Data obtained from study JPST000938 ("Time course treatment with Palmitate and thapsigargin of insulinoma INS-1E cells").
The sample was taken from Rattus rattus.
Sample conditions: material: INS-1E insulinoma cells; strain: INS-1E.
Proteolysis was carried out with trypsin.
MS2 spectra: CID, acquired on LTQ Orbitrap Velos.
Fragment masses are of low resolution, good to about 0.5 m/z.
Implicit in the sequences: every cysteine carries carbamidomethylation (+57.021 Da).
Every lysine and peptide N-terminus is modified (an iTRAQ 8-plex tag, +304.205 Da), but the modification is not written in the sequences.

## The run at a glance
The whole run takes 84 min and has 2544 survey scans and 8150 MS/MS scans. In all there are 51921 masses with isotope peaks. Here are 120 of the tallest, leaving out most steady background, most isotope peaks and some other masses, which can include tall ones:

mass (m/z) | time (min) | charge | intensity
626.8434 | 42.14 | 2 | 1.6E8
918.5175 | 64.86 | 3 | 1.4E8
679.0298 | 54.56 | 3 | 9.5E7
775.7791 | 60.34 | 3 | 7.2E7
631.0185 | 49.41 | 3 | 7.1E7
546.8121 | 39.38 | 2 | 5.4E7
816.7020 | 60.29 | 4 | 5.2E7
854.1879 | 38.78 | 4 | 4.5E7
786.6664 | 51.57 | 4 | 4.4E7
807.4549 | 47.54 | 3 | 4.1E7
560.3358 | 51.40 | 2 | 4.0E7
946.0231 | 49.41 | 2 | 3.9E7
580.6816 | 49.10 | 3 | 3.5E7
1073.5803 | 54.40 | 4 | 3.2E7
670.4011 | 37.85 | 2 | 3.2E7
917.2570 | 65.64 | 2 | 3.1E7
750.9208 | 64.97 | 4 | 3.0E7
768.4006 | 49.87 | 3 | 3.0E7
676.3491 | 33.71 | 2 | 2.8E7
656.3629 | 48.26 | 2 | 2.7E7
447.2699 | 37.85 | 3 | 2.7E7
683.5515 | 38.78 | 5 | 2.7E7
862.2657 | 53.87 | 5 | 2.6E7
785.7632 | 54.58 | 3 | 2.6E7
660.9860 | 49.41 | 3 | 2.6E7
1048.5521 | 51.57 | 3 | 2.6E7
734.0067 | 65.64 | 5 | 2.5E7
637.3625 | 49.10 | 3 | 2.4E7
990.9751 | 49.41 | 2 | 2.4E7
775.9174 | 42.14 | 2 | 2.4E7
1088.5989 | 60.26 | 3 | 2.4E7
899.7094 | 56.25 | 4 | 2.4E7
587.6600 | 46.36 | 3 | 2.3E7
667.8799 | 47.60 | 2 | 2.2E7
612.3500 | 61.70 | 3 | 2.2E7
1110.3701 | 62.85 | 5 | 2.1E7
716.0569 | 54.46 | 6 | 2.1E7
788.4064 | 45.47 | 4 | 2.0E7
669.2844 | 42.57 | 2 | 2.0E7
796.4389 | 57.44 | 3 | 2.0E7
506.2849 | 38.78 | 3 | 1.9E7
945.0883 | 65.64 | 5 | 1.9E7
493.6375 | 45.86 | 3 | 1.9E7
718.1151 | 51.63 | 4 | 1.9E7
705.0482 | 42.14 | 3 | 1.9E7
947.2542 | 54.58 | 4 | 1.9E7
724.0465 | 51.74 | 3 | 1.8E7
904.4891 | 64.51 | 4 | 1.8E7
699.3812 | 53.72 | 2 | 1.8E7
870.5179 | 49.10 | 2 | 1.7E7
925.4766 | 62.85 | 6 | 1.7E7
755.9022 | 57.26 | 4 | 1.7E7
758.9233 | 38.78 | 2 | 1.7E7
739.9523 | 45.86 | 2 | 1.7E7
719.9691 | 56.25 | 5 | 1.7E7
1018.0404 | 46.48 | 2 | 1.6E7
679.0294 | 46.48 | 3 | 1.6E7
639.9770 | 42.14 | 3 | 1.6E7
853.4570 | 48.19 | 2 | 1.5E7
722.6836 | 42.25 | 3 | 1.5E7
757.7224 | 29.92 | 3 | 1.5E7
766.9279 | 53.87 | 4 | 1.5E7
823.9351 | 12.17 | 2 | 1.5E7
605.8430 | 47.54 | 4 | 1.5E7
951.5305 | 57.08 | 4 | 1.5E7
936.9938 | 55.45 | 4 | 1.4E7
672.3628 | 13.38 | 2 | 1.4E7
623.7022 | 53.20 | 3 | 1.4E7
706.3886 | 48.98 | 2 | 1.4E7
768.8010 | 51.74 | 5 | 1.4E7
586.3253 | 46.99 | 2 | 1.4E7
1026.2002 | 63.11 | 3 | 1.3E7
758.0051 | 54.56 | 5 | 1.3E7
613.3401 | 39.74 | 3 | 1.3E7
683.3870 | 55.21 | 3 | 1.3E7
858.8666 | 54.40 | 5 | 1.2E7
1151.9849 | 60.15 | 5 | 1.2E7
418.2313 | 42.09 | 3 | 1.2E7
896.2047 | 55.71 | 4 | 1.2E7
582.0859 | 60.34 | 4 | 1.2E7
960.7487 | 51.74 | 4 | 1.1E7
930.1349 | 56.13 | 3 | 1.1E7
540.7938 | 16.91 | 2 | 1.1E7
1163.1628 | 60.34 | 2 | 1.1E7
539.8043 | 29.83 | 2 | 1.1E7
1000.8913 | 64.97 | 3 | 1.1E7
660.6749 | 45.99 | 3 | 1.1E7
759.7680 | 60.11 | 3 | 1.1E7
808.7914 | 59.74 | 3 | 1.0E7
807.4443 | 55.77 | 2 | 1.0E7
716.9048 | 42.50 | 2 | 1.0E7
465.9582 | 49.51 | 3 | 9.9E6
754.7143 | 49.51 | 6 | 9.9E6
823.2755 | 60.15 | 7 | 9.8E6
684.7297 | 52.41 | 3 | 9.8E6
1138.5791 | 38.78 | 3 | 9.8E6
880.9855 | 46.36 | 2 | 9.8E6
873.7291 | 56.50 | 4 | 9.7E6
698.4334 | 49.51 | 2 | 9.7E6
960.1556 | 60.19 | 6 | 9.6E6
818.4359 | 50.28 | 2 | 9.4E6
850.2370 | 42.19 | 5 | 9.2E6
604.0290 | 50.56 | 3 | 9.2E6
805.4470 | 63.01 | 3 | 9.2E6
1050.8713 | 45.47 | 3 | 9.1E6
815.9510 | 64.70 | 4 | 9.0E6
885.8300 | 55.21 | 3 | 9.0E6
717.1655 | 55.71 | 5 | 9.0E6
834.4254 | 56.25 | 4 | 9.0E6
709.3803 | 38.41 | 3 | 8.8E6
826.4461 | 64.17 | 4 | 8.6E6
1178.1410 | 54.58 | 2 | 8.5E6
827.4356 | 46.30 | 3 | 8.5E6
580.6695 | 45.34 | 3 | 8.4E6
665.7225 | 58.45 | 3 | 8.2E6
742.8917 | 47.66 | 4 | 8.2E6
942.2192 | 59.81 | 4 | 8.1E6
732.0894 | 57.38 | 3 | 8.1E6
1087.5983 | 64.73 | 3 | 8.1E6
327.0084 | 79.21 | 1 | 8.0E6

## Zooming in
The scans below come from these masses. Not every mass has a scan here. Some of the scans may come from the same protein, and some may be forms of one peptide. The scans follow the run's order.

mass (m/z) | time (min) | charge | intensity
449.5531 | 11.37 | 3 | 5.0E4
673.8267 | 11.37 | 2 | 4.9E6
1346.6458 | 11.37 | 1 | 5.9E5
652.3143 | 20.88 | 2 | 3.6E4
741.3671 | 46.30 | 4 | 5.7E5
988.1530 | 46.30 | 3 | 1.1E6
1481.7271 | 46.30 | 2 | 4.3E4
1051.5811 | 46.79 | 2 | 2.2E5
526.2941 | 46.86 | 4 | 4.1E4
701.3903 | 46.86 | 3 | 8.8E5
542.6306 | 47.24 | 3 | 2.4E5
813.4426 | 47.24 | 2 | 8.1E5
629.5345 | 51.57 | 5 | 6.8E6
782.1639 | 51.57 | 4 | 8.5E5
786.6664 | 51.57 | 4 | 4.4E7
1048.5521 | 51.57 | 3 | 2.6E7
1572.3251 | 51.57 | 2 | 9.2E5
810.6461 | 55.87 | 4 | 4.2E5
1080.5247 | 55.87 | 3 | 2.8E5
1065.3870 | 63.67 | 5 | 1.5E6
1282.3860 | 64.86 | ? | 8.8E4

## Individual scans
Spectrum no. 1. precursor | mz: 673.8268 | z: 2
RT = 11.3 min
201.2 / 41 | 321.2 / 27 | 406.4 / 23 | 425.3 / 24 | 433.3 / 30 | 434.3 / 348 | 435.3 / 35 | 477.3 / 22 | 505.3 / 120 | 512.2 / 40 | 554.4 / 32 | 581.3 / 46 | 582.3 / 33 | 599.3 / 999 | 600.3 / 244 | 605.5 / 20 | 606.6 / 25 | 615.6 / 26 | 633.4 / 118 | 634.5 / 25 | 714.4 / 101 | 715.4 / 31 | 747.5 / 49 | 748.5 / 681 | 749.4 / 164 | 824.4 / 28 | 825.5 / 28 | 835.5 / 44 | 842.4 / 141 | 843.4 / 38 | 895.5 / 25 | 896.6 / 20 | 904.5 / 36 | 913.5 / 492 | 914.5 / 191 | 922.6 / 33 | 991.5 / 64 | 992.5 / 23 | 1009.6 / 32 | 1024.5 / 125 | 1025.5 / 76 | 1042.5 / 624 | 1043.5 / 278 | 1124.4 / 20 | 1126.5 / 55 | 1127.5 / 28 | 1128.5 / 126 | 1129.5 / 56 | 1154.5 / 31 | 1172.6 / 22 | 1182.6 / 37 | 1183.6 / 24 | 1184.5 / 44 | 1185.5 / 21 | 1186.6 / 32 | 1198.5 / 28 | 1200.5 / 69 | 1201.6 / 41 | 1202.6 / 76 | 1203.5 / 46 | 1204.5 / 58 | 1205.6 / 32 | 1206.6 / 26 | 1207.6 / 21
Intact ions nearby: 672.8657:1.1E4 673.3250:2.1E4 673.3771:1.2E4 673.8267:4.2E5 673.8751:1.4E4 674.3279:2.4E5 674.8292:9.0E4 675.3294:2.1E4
Ranked matches: {"EAQDSSSYR": "99%"}
Source protein: LIM and SH3 domain protein 1 (Lasp1, Q99MZ8, Rattus norvegicus)
Ion assignments: {"y3": 425.3, "y4": 512.2, "y5": 599.3, "y6": 714.4, "y7": 842.4, "y8": 913.5, "b1": 434.3, "b2": 505.3, "b3": 633.4, "b4": 748.5, "b5": 835.5, "b6": 922.6, "b7": 1009.6, "b8": 1172.6, "y2-17": 321.2, "y5-18": 581.3, "y7-18": 824.4, "y7-17": 825.5, "y8-18": 895.5, "b6-18": 904.5, "b7-18": 991.5, "b8-18": 1154.5, "a1": 406.4, "a2": 477.3, "a3": 605.5, "b1 isotope": 435.3, "y5 isotope": 600.3, "b3 isotope": 634.5, "y6 isotope": 715.4, "b4 isotope": 749.4, "y7 isotope": 843.4, "y8 isotope": 914.5}

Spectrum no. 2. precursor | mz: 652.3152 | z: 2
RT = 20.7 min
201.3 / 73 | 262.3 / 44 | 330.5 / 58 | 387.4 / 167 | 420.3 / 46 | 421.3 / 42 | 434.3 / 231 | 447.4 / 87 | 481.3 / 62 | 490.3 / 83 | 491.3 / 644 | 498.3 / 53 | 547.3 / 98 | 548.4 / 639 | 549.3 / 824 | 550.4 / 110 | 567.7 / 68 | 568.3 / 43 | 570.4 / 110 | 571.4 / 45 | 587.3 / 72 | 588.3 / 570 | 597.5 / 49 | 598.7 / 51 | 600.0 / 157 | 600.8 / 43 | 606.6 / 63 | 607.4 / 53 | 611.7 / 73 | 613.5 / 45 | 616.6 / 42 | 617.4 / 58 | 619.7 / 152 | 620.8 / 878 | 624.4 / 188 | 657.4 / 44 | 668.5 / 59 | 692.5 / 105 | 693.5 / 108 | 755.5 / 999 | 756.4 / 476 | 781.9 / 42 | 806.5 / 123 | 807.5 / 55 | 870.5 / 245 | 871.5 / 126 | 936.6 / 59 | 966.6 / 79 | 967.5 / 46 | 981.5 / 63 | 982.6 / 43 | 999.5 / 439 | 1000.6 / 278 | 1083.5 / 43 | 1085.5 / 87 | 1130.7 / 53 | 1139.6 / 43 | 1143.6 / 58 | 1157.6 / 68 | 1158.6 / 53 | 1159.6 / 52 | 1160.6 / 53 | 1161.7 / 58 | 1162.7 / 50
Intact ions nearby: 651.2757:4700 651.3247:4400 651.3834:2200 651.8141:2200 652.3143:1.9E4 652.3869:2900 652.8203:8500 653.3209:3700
Ranked matches: {"EDSGICYR": "99%"}
Source protein: ATP-dependent RNA helicase DHX33 (Dhx33, A6HGB4, Rattus norvegicus)
Ion assignments: {"y3": 498.3, "y5": 668.5, "y6": 755.5, "y7": 870.5, "b1": 434.3, "b2": 549.3, "b4": 693.5, "b5": 806.5, "b6": 966.6, "y3-17": 481.3, "b2 isotope": 550.4, "y6 isotope": 756.4, "b5 isotope": 807.5, "y7 isotope": 871.5, "b6 isotope": 967.5}

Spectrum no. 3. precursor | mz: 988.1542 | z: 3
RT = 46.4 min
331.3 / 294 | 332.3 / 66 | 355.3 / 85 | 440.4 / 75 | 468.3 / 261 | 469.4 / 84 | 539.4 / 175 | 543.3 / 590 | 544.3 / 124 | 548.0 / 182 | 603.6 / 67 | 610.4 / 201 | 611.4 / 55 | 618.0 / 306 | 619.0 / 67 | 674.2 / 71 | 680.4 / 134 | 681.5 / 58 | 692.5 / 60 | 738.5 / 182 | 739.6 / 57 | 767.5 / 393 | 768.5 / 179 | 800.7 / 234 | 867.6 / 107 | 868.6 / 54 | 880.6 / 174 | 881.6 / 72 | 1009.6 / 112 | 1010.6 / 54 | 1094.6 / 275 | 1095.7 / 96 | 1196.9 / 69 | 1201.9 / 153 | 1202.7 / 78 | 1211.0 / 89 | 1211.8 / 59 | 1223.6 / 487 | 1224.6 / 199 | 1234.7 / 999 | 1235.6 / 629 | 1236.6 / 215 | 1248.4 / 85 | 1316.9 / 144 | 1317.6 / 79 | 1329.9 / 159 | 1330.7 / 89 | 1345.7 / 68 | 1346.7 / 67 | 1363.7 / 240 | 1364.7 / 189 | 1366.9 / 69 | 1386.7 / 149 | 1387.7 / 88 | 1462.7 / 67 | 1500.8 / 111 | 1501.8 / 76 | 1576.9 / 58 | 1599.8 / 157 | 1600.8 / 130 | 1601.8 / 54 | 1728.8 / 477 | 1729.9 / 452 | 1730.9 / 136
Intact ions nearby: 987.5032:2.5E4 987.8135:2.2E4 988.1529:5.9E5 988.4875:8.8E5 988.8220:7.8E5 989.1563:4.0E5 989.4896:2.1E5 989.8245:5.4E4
Ranked matches: {"YAAQENLEYNVEPQEISHPDVGR": "99%"}
Source protein: F-box only protein 21 (Predicted) (Fbxo21, A6J1M6, Rattus norvegicus)
Ion assignments: {"y3": 331.3, "y5": 543.3, "y6": 680.4, "y7": 767.5, "y8": 880.6, "y9": 1009.6, "y11": 1234.7, "y11^2": 618.0, "y12": 1363.7, "y13": 1462.7, "y14": 1576.9, "y22^2": 1248.4, "b1": 468.3, "b2": 539.4, "b3": 610.4, "b4": 738.5, "b5": 867.6, "b7": 1094.6, "b7^2": 548.0, "b8": 1223.6, "b9": 1386.7, "b10": 1500.8, "b11": 1599.8, "b11^2": 800.7, "b12": 1728.8, "b18^2": 1211.0, "b20^2": 1316.9, "y12-18": 1345.7, "b18-18^2": 1201.9, "a1": 440.4, "b1 isotope": 469.4, "y5 isotope": 544.3, "b3 isotope": 611.4, "y6 isotope": 681.5, "b4 isotope": 739.6, "y7 isotope": 768.5, "b5 isotope": 868.6, "y8 isotope": 881.6, "y9 isotope": 1010.6, "b7 isotope": 1095.7, "b8 isotope": 1224.6, "y11 isotope": 1235.6, "y12 isotope": 1364.7, "b9 isotope": 1387.7, "b10 isotope": 1501.8, "b11 isotope": 1600.8, "b12 isotope": 1729.9}

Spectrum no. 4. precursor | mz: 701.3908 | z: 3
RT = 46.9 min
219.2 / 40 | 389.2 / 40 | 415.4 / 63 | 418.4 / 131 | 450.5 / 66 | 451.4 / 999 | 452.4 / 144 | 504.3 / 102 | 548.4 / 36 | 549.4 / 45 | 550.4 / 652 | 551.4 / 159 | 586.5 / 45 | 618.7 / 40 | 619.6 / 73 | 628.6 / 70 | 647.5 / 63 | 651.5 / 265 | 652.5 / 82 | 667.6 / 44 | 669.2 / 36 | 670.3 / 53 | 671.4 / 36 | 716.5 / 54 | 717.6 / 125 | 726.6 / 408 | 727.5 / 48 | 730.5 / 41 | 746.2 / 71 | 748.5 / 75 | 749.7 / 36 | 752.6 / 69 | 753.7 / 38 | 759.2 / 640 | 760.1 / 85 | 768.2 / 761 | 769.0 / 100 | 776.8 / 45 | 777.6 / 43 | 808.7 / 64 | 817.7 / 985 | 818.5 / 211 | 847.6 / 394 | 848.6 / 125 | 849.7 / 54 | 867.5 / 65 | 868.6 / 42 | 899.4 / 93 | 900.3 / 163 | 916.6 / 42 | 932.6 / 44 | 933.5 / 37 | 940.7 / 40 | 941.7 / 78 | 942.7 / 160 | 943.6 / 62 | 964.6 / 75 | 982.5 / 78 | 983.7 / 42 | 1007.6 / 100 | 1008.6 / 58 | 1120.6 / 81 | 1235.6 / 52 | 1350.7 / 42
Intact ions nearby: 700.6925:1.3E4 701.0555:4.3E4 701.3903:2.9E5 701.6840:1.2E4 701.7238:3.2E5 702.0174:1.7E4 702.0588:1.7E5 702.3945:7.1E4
Ranked matches: {"LTQTVCLDDTTVK": "99%"}
Source protein: small monomeric GTPase (Rab5c, F7ERX6, Rattus norvegicus)
Ion assignments: {"y1": 451.4, "y2": 550.4, "y3": 651.5, "y4": 752.6, "y5": 867.5, "y6": 982.5, "y7^2": 548.4, "y8^2": 628.6, "b1": 418.4, "b3": 647.5, "b4": 748.5, "b5": 847.6, "b6": 1007.6, "b6^2": 504.3, "b7": 1120.6, "b8": 1235.6, "b9": 1350.7, "b10^2": 726.6, "y6-18": 964.6, "b4-18": 730.5, "b10-18^2": 717.6, "b11-18^2": 768.2, "b12-18^2": 817.7, "y1 isotope": 452.4, "y2 isotope": 551.4, "y3 isotope": 652.5, "b4 isotope": 749.7, "y4 isotope": 753.7, "b5 isotope": 848.6, "y5 isotope": 868.6, "y6 isotope": 983.7, "b6 isotope": 1008.6}

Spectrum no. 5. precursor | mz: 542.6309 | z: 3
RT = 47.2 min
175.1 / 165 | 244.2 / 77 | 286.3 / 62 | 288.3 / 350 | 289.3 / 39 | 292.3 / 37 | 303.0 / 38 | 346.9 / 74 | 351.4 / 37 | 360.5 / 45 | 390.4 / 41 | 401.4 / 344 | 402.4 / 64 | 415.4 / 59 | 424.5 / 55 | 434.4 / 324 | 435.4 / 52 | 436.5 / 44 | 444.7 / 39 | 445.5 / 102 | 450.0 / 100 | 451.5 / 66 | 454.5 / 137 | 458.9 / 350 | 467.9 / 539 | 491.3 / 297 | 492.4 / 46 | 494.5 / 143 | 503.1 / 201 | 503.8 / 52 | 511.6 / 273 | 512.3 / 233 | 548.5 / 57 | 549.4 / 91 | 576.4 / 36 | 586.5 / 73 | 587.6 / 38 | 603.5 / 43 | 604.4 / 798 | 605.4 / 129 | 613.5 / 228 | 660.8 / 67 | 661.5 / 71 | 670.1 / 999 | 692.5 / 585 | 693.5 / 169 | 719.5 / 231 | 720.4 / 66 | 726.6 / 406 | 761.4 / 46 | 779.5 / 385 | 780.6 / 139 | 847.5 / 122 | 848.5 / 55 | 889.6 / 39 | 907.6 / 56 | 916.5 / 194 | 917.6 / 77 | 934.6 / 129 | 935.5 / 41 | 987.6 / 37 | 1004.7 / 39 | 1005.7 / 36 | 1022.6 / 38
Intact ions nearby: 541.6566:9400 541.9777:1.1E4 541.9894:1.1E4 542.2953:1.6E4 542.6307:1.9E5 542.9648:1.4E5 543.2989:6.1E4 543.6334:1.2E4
Ranked matches: {"EGIDQSYQLLR": "99%"}
Source protein: F-box only protein 21 (Predicted) (Fbxo21, A6J1M6, Rattus norvegicus)
Ion assignments: {"y1": 175.1, "y2": 288.3, "y3": 401.4, "y5": 692.5, "y5^2": 346.9, "y6": 779.5, "y6^2": 390.4, "y7": 907.6, "y7^2": 454.5, "y8": 1022.6, "b1": 434.4, "b2": 491.3, "b3": 604.4, "b4": 719.5, "b5": 847.5, "b5^2": 424.5, "b6": 934.6, "b6^2": 467.9, "b7^2": 549.4, "b8^2": 613.5, "b9^2": 670.1, "b10^2": 726.6, "y7-18^2": 445.5, "y8-18": 1004.7, "y8-18^2": 503.1, "b3-18": 586.5, "b5-18^2": 415.4, "b6-18": 916.5, "b6-18^2": 458.9, "a3": 576.4, "y3 isotope": 402.4, "b1 isotope": 435.4, "b2 isotope": 492.4, "b3 isotope": 605.4, "y5 isotope": 693.5, "b4 isotope": 720.4, "y6 isotope": 780.6, "b5 isotope": 848.5, "b6 isotope": 935.5}

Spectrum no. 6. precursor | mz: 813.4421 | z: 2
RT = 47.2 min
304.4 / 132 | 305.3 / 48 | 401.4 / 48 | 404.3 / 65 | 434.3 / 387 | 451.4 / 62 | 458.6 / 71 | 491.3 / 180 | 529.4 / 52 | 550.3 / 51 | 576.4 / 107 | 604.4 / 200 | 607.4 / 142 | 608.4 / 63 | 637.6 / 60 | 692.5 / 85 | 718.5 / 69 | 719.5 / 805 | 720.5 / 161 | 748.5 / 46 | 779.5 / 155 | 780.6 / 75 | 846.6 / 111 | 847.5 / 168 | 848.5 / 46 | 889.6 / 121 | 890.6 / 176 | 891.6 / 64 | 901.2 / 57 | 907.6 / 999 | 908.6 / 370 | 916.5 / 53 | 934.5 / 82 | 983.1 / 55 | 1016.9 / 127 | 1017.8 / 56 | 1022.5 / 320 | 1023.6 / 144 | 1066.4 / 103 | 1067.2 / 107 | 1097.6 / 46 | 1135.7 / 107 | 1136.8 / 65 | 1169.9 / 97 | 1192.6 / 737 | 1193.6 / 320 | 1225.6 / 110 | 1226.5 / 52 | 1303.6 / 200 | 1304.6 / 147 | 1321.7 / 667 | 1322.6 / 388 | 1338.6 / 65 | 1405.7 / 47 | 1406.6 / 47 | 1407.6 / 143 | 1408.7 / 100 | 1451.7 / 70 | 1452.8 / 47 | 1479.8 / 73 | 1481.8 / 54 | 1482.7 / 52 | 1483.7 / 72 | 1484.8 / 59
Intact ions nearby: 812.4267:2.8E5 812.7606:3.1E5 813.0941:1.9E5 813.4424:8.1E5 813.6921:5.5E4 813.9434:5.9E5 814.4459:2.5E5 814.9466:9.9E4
The same neutral mass as scan 5, at another charge and at about the same time. The peaks in common include that scan's b4, b5, b6, y3, y5, y6, y7 and y8.
Ranked matches: {"EGIDQSYQLLR": "99%"}
Source protein: F-box only protein 21 (Predicted) (Fbxo21, A6J1M6, Rattus norvegicus)
Ion assignments: {"y3": 401.4, "y4": 529.4, "y5": 692.5, "y6": 779.5, "y7": 907.6, "y8": 1022.5, "y9": 1135.7, "y10": 1192.6, "b1": 434.3, "b2": 491.3, "b3": 604.4, "b4": 719.5, "b5": 847.5, "b6": 934.5, "b7": 1097.6, "b8": 1225.6, "b9": 1338.6, "b10": 1451.7, "y7-18": 889.6, "y7-17": 890.6, "b6-18": 916.5, "b9-17": 1321.7, "a3": 576.4, "b4 isotope": 720.5, "y6 isotope": 780.6, "b5 isotope": 848.5, "y7-17 isotope": 891.6, "y7 isotope": 908.6, "y8 isotope": 1023.6, "y9 isotope": 1136.8, "y10 isotope": 1193.6, "b8 isotope": 1226.5, "b9-17 isotope": 1322.6, "b10 isotope": 1452.8}

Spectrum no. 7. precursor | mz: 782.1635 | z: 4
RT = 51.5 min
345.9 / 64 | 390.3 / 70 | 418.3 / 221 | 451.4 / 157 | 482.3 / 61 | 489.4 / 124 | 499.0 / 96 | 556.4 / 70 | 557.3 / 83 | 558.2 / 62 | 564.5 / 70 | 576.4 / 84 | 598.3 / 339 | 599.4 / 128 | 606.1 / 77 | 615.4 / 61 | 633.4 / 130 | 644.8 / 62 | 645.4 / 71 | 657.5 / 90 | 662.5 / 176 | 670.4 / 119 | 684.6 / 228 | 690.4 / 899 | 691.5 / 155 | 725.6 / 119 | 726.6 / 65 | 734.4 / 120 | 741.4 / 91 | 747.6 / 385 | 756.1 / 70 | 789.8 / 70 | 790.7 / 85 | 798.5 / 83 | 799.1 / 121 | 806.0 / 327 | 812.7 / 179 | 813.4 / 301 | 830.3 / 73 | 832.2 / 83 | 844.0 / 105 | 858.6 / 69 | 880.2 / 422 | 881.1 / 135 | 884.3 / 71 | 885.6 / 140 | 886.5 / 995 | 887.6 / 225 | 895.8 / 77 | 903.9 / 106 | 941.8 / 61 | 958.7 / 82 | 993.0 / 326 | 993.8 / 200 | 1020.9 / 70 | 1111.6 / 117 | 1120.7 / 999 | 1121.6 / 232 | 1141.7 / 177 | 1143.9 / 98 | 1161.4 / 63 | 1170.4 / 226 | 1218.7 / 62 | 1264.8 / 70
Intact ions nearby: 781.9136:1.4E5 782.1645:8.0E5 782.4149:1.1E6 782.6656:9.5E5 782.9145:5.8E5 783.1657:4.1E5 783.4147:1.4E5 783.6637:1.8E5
Ranked matches: {"LASGGPVDT(-h2o)GPEYQQEVDRELFK": "60%", "LASGGPVD(-h2o)TGPEYQQEVDRELFK": "25%"}
The doubt is over which residue is modified.
Source protein: ATP synthase peripheral stalk subunit F6, mitochondrial (Atp5pf, P21571, Rattus norvegicus)
Ion assignments (top candidate): {"y1": 451.4, "y2": 598.3, "y5^2": 499.0, "y6": 1111.6, "y6^2": 556.4, "y7^2": 606.1, "y8^2": 670.4, "y9^2": 734.4, "y10^2": 798.5, "y11^2": 880.2, "y13^2": 993.0, "y16^2": 1120.7, "y16^3": 747.6, "y17^2": 1170.4, "y18^2": 1218.7, "b1": 418.3, "b2": 489.4, "b3": 576.4, "b4": 633.4, "b5": 690.4, "b7": 886.5, "b10": 1141.7, "b12^2": 684.6, "b16^2": 958.7, "b19^2": 1143.9, "b21^2": 1264.8, "b4-18": 615.4, "a1": 390.3, "a7": 858.6, "y13^3 or a5": 662.5, "y2 isotope": 599.4, "b5 isotope": 691.5, "b7 isotope": 887.6}

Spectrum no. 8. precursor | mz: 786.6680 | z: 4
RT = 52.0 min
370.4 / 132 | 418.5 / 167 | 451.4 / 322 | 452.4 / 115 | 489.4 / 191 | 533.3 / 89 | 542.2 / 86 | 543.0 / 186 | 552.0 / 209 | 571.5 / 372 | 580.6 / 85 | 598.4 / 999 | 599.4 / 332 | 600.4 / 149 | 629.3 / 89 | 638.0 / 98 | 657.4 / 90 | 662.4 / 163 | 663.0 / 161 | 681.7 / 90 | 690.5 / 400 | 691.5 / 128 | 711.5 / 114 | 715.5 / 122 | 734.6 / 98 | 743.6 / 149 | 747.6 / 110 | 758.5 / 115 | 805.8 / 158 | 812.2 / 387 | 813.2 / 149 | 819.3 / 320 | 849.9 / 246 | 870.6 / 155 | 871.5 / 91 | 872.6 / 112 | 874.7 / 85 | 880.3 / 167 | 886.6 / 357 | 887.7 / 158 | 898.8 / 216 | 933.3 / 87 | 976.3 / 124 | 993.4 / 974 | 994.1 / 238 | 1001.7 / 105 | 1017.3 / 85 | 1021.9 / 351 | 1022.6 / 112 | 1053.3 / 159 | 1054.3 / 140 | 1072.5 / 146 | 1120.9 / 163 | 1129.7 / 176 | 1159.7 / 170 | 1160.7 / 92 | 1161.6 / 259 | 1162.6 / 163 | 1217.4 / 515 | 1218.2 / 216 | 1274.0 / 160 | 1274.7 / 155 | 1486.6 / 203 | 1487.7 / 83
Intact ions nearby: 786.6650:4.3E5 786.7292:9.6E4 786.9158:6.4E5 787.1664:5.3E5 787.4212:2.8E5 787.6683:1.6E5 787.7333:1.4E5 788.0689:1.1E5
Ranked matches: {"LASGGPVDTGPEYQQEVDRELFK": "99%"}
Source protein: ATP synthase peripheral stalk subunit F6, mitochondrial (Atp5pf, P21571, Rattus norvegicus)
Ion assignments: {"y1": 451.4, "y2": 598.4, "y3": 711.5, "y9^2": 734.6, "y11^2": 880.3, "y13^2": 993.4, "y14^2": 1021.9, "y14^3": 681.7, "y16^2": 1129.7, "b1": 418.5, "b2": 489.4, "b5": 690.5, "b7": 886.6, "b8": 1001.7, "b10": 1159.7, "b17^2": 1017.3, "b20^2": 1217.4, "b21^2": 1274.0, "y1 isotope": 452.4, "y2 isotope": 599.4, "b5 isotope": 691.5, "b7 isotope": 887.7, "b10 isotope": 1160.7}

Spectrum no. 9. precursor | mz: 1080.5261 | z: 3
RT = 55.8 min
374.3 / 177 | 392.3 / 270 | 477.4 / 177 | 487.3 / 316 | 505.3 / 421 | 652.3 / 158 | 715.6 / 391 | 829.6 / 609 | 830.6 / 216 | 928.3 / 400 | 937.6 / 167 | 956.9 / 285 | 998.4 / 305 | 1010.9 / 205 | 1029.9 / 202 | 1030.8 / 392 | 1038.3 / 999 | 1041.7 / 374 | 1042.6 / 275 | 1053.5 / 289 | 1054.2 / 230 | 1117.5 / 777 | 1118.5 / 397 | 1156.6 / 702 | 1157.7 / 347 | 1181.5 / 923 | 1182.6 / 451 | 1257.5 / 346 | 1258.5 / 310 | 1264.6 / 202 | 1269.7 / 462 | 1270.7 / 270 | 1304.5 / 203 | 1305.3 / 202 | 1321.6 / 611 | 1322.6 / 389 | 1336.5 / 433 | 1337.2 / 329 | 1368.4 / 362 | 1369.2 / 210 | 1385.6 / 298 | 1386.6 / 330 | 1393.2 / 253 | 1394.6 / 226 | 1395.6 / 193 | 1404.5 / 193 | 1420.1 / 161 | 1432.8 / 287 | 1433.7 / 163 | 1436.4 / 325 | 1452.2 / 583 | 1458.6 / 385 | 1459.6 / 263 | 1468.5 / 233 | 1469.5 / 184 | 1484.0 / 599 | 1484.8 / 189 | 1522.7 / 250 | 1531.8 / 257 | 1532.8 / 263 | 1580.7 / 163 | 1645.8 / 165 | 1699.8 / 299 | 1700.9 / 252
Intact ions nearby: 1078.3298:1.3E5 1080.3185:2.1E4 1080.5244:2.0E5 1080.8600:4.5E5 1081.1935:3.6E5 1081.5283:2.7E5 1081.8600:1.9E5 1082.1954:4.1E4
Ranked matches: {"SLPINPDDLYVSVHGM(ox)PFSAM(ox)ENDVR": "99%"}
Source protein: RNA-binding protein 12 (Rbm12, A0A9K3Y8G9, Rattus norvegicus)
Ion assignments: {"y8": 937.6, "y10": 1181.5, "y12": 1385.6, "y13": 1522.7, "y24^2": 1368.4, "b1": 392.3, "b2": 505.3, "b4": 715.6, "b5": 829.6, "b7": 1041.7, "b8": 1156.6, "b9": 1269.7, "b10": 1432.8, "b11": 1531.8, "b14^2": 928.3, "b15^2": 956.9, "b16^2": 1029.9, "b21^2": 1304.5, "b22^2": 1369.2, "b24^2": 1484.0, "b2-18": 487.3, "a2": 477.4, "b5 isotope": 830.6, "y10 isotope": 1182.6, "b9 isotope": 1270.7, "b10 isotope": 1433.7}

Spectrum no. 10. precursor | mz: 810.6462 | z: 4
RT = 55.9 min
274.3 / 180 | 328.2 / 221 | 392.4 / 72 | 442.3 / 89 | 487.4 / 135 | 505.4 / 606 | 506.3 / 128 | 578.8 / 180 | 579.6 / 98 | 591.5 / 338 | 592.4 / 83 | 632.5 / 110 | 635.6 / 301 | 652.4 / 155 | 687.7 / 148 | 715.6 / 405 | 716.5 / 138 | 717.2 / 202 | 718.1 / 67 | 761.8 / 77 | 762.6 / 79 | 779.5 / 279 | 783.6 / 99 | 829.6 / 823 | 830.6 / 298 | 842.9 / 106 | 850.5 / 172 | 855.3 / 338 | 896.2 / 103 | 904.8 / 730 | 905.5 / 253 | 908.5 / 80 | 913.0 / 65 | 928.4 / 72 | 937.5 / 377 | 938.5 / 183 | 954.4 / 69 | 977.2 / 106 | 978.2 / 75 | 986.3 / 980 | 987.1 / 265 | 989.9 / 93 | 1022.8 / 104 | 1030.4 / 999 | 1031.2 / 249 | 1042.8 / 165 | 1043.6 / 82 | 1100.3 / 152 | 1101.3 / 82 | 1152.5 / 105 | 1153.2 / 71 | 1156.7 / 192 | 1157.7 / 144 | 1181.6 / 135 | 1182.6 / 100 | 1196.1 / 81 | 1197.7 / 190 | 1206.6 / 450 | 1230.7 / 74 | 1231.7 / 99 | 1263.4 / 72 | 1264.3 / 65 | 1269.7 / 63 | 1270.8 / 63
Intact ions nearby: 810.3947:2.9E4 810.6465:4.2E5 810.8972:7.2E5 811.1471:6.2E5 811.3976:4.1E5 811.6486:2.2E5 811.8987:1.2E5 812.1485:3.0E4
Same neutral mass as scan 9, at another charge and at about the same time. The peaks in common include that scan's b2, b4, b5, b8, b9, b16^2, y8 and y10.
Ranked matches: {"SLPINPDDLYVSVHGM(ox)PFSAM(ox)ENDVR": "99%"}
Source protein: RNA-binding protein 12 (Rbm12, A0A9K3Y8G9, Rattus norvegicus)
Ion assignments: {"y2": 274.3, "y5": 632.5, "y6": 779.5, "y7": 850.5, "y8": 937.5, "y10": 1181.6, "y10^2": 591.5, "y13^2": 761.8, "y15^2": 855.3, "y16^2": 904.8, "y17^2": 986.3, "y18^2": 1042.8, "y19^2": 1100.3, "y22^2": 1263.4, "b1": 392.4, "b2": 505.4, "b4": 715.6, "b5": 829.6, "b8": 1156.7, "b9": 1269.7, "b9^2": 635.6, "b10^2": 717.2, "b16^2": 1030.4, "b18^2": 1152.5, "y17-18^2": 977.2, "b2-18": 487.4, "b2 isotope": 506.3, "b4 isotope": 716.5, "b5 isotope": 830.6, "y8 isotope": 938.5, "y10 isotope": 1182.6, "b9 isotope": 1270.8}

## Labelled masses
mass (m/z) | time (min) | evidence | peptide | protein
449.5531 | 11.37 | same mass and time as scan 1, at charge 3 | EAQDSSSYR | Lasp1
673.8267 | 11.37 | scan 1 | EAQDSSSYR | Lasp1
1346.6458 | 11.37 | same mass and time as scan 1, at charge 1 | EAQDSSSYR | Lasp1
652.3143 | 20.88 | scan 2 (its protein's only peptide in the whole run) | EDSGICYR | Dhx33 (rests on one peptide)
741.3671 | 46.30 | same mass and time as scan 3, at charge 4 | YAAQENLEYNVEPQEISHPDVGR | Fbxo21
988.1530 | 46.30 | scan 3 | YAAQENLEYNVEPQEISHPDVGR | Fbxo21
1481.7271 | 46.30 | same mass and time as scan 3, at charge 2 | YAAQENLEYNVEPQEISHPDVGR | Fbxo21
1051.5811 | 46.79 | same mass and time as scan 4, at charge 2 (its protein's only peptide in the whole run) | LTQTVCLDDTTVK | Rab5c (rests on one peptide)
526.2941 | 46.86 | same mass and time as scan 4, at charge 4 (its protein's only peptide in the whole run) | LTQTVCLDDTTVK | Rab5c (rests on one peptide)
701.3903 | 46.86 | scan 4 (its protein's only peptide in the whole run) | LTQTVCLDDTTVK | Rab5c (rests on one peptide)
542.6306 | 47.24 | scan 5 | EGIDQSYQLLR | Fbxo21
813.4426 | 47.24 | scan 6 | EGIDQSYQLLR | Fbxo21
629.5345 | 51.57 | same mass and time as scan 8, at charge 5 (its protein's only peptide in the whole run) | LASGGPVDTGPEYQQEVDRELFK | Atp5pf (rests on one peptide)
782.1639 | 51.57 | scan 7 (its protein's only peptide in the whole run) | LASGGPVDT(-h2o)GPEYQQEVDRELFK (site uncertain) | Atp5pf (rests on one peptide)
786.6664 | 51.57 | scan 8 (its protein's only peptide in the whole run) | LASGGPVDTGPEYQQEVDRELFK | Atp5pf (rests on one peptide)
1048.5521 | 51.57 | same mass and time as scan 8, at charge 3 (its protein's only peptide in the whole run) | LASGGPVDTGPEYQQEVDRELFK | Atp5pf (rests on one peptide)
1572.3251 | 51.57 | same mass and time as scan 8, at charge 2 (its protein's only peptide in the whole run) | LASGGPVDTGPEYQQEVDRELFK | Atp5pf (rests on one peptide)
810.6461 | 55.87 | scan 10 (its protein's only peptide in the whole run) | SLPINPDDLYVSVHGM(ox)PFSAM(ox)ENDVR | Rbm12 (rests on one peptide)
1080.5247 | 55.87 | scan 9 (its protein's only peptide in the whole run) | SLPINPDDLYVSVHGM(ox)PFSAM(ox)ENDVR | Rbm12 (rests on one peptide)
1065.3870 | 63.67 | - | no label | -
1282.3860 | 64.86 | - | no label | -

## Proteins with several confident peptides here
- Scans 3, 5 and 6: 2 peptides of F-box only protein 21 (Predicted) (Fbxo21, A6J1M6, Rattus norvegicus). These scans cover residues 411-421 and 567-589 of its 632 residues.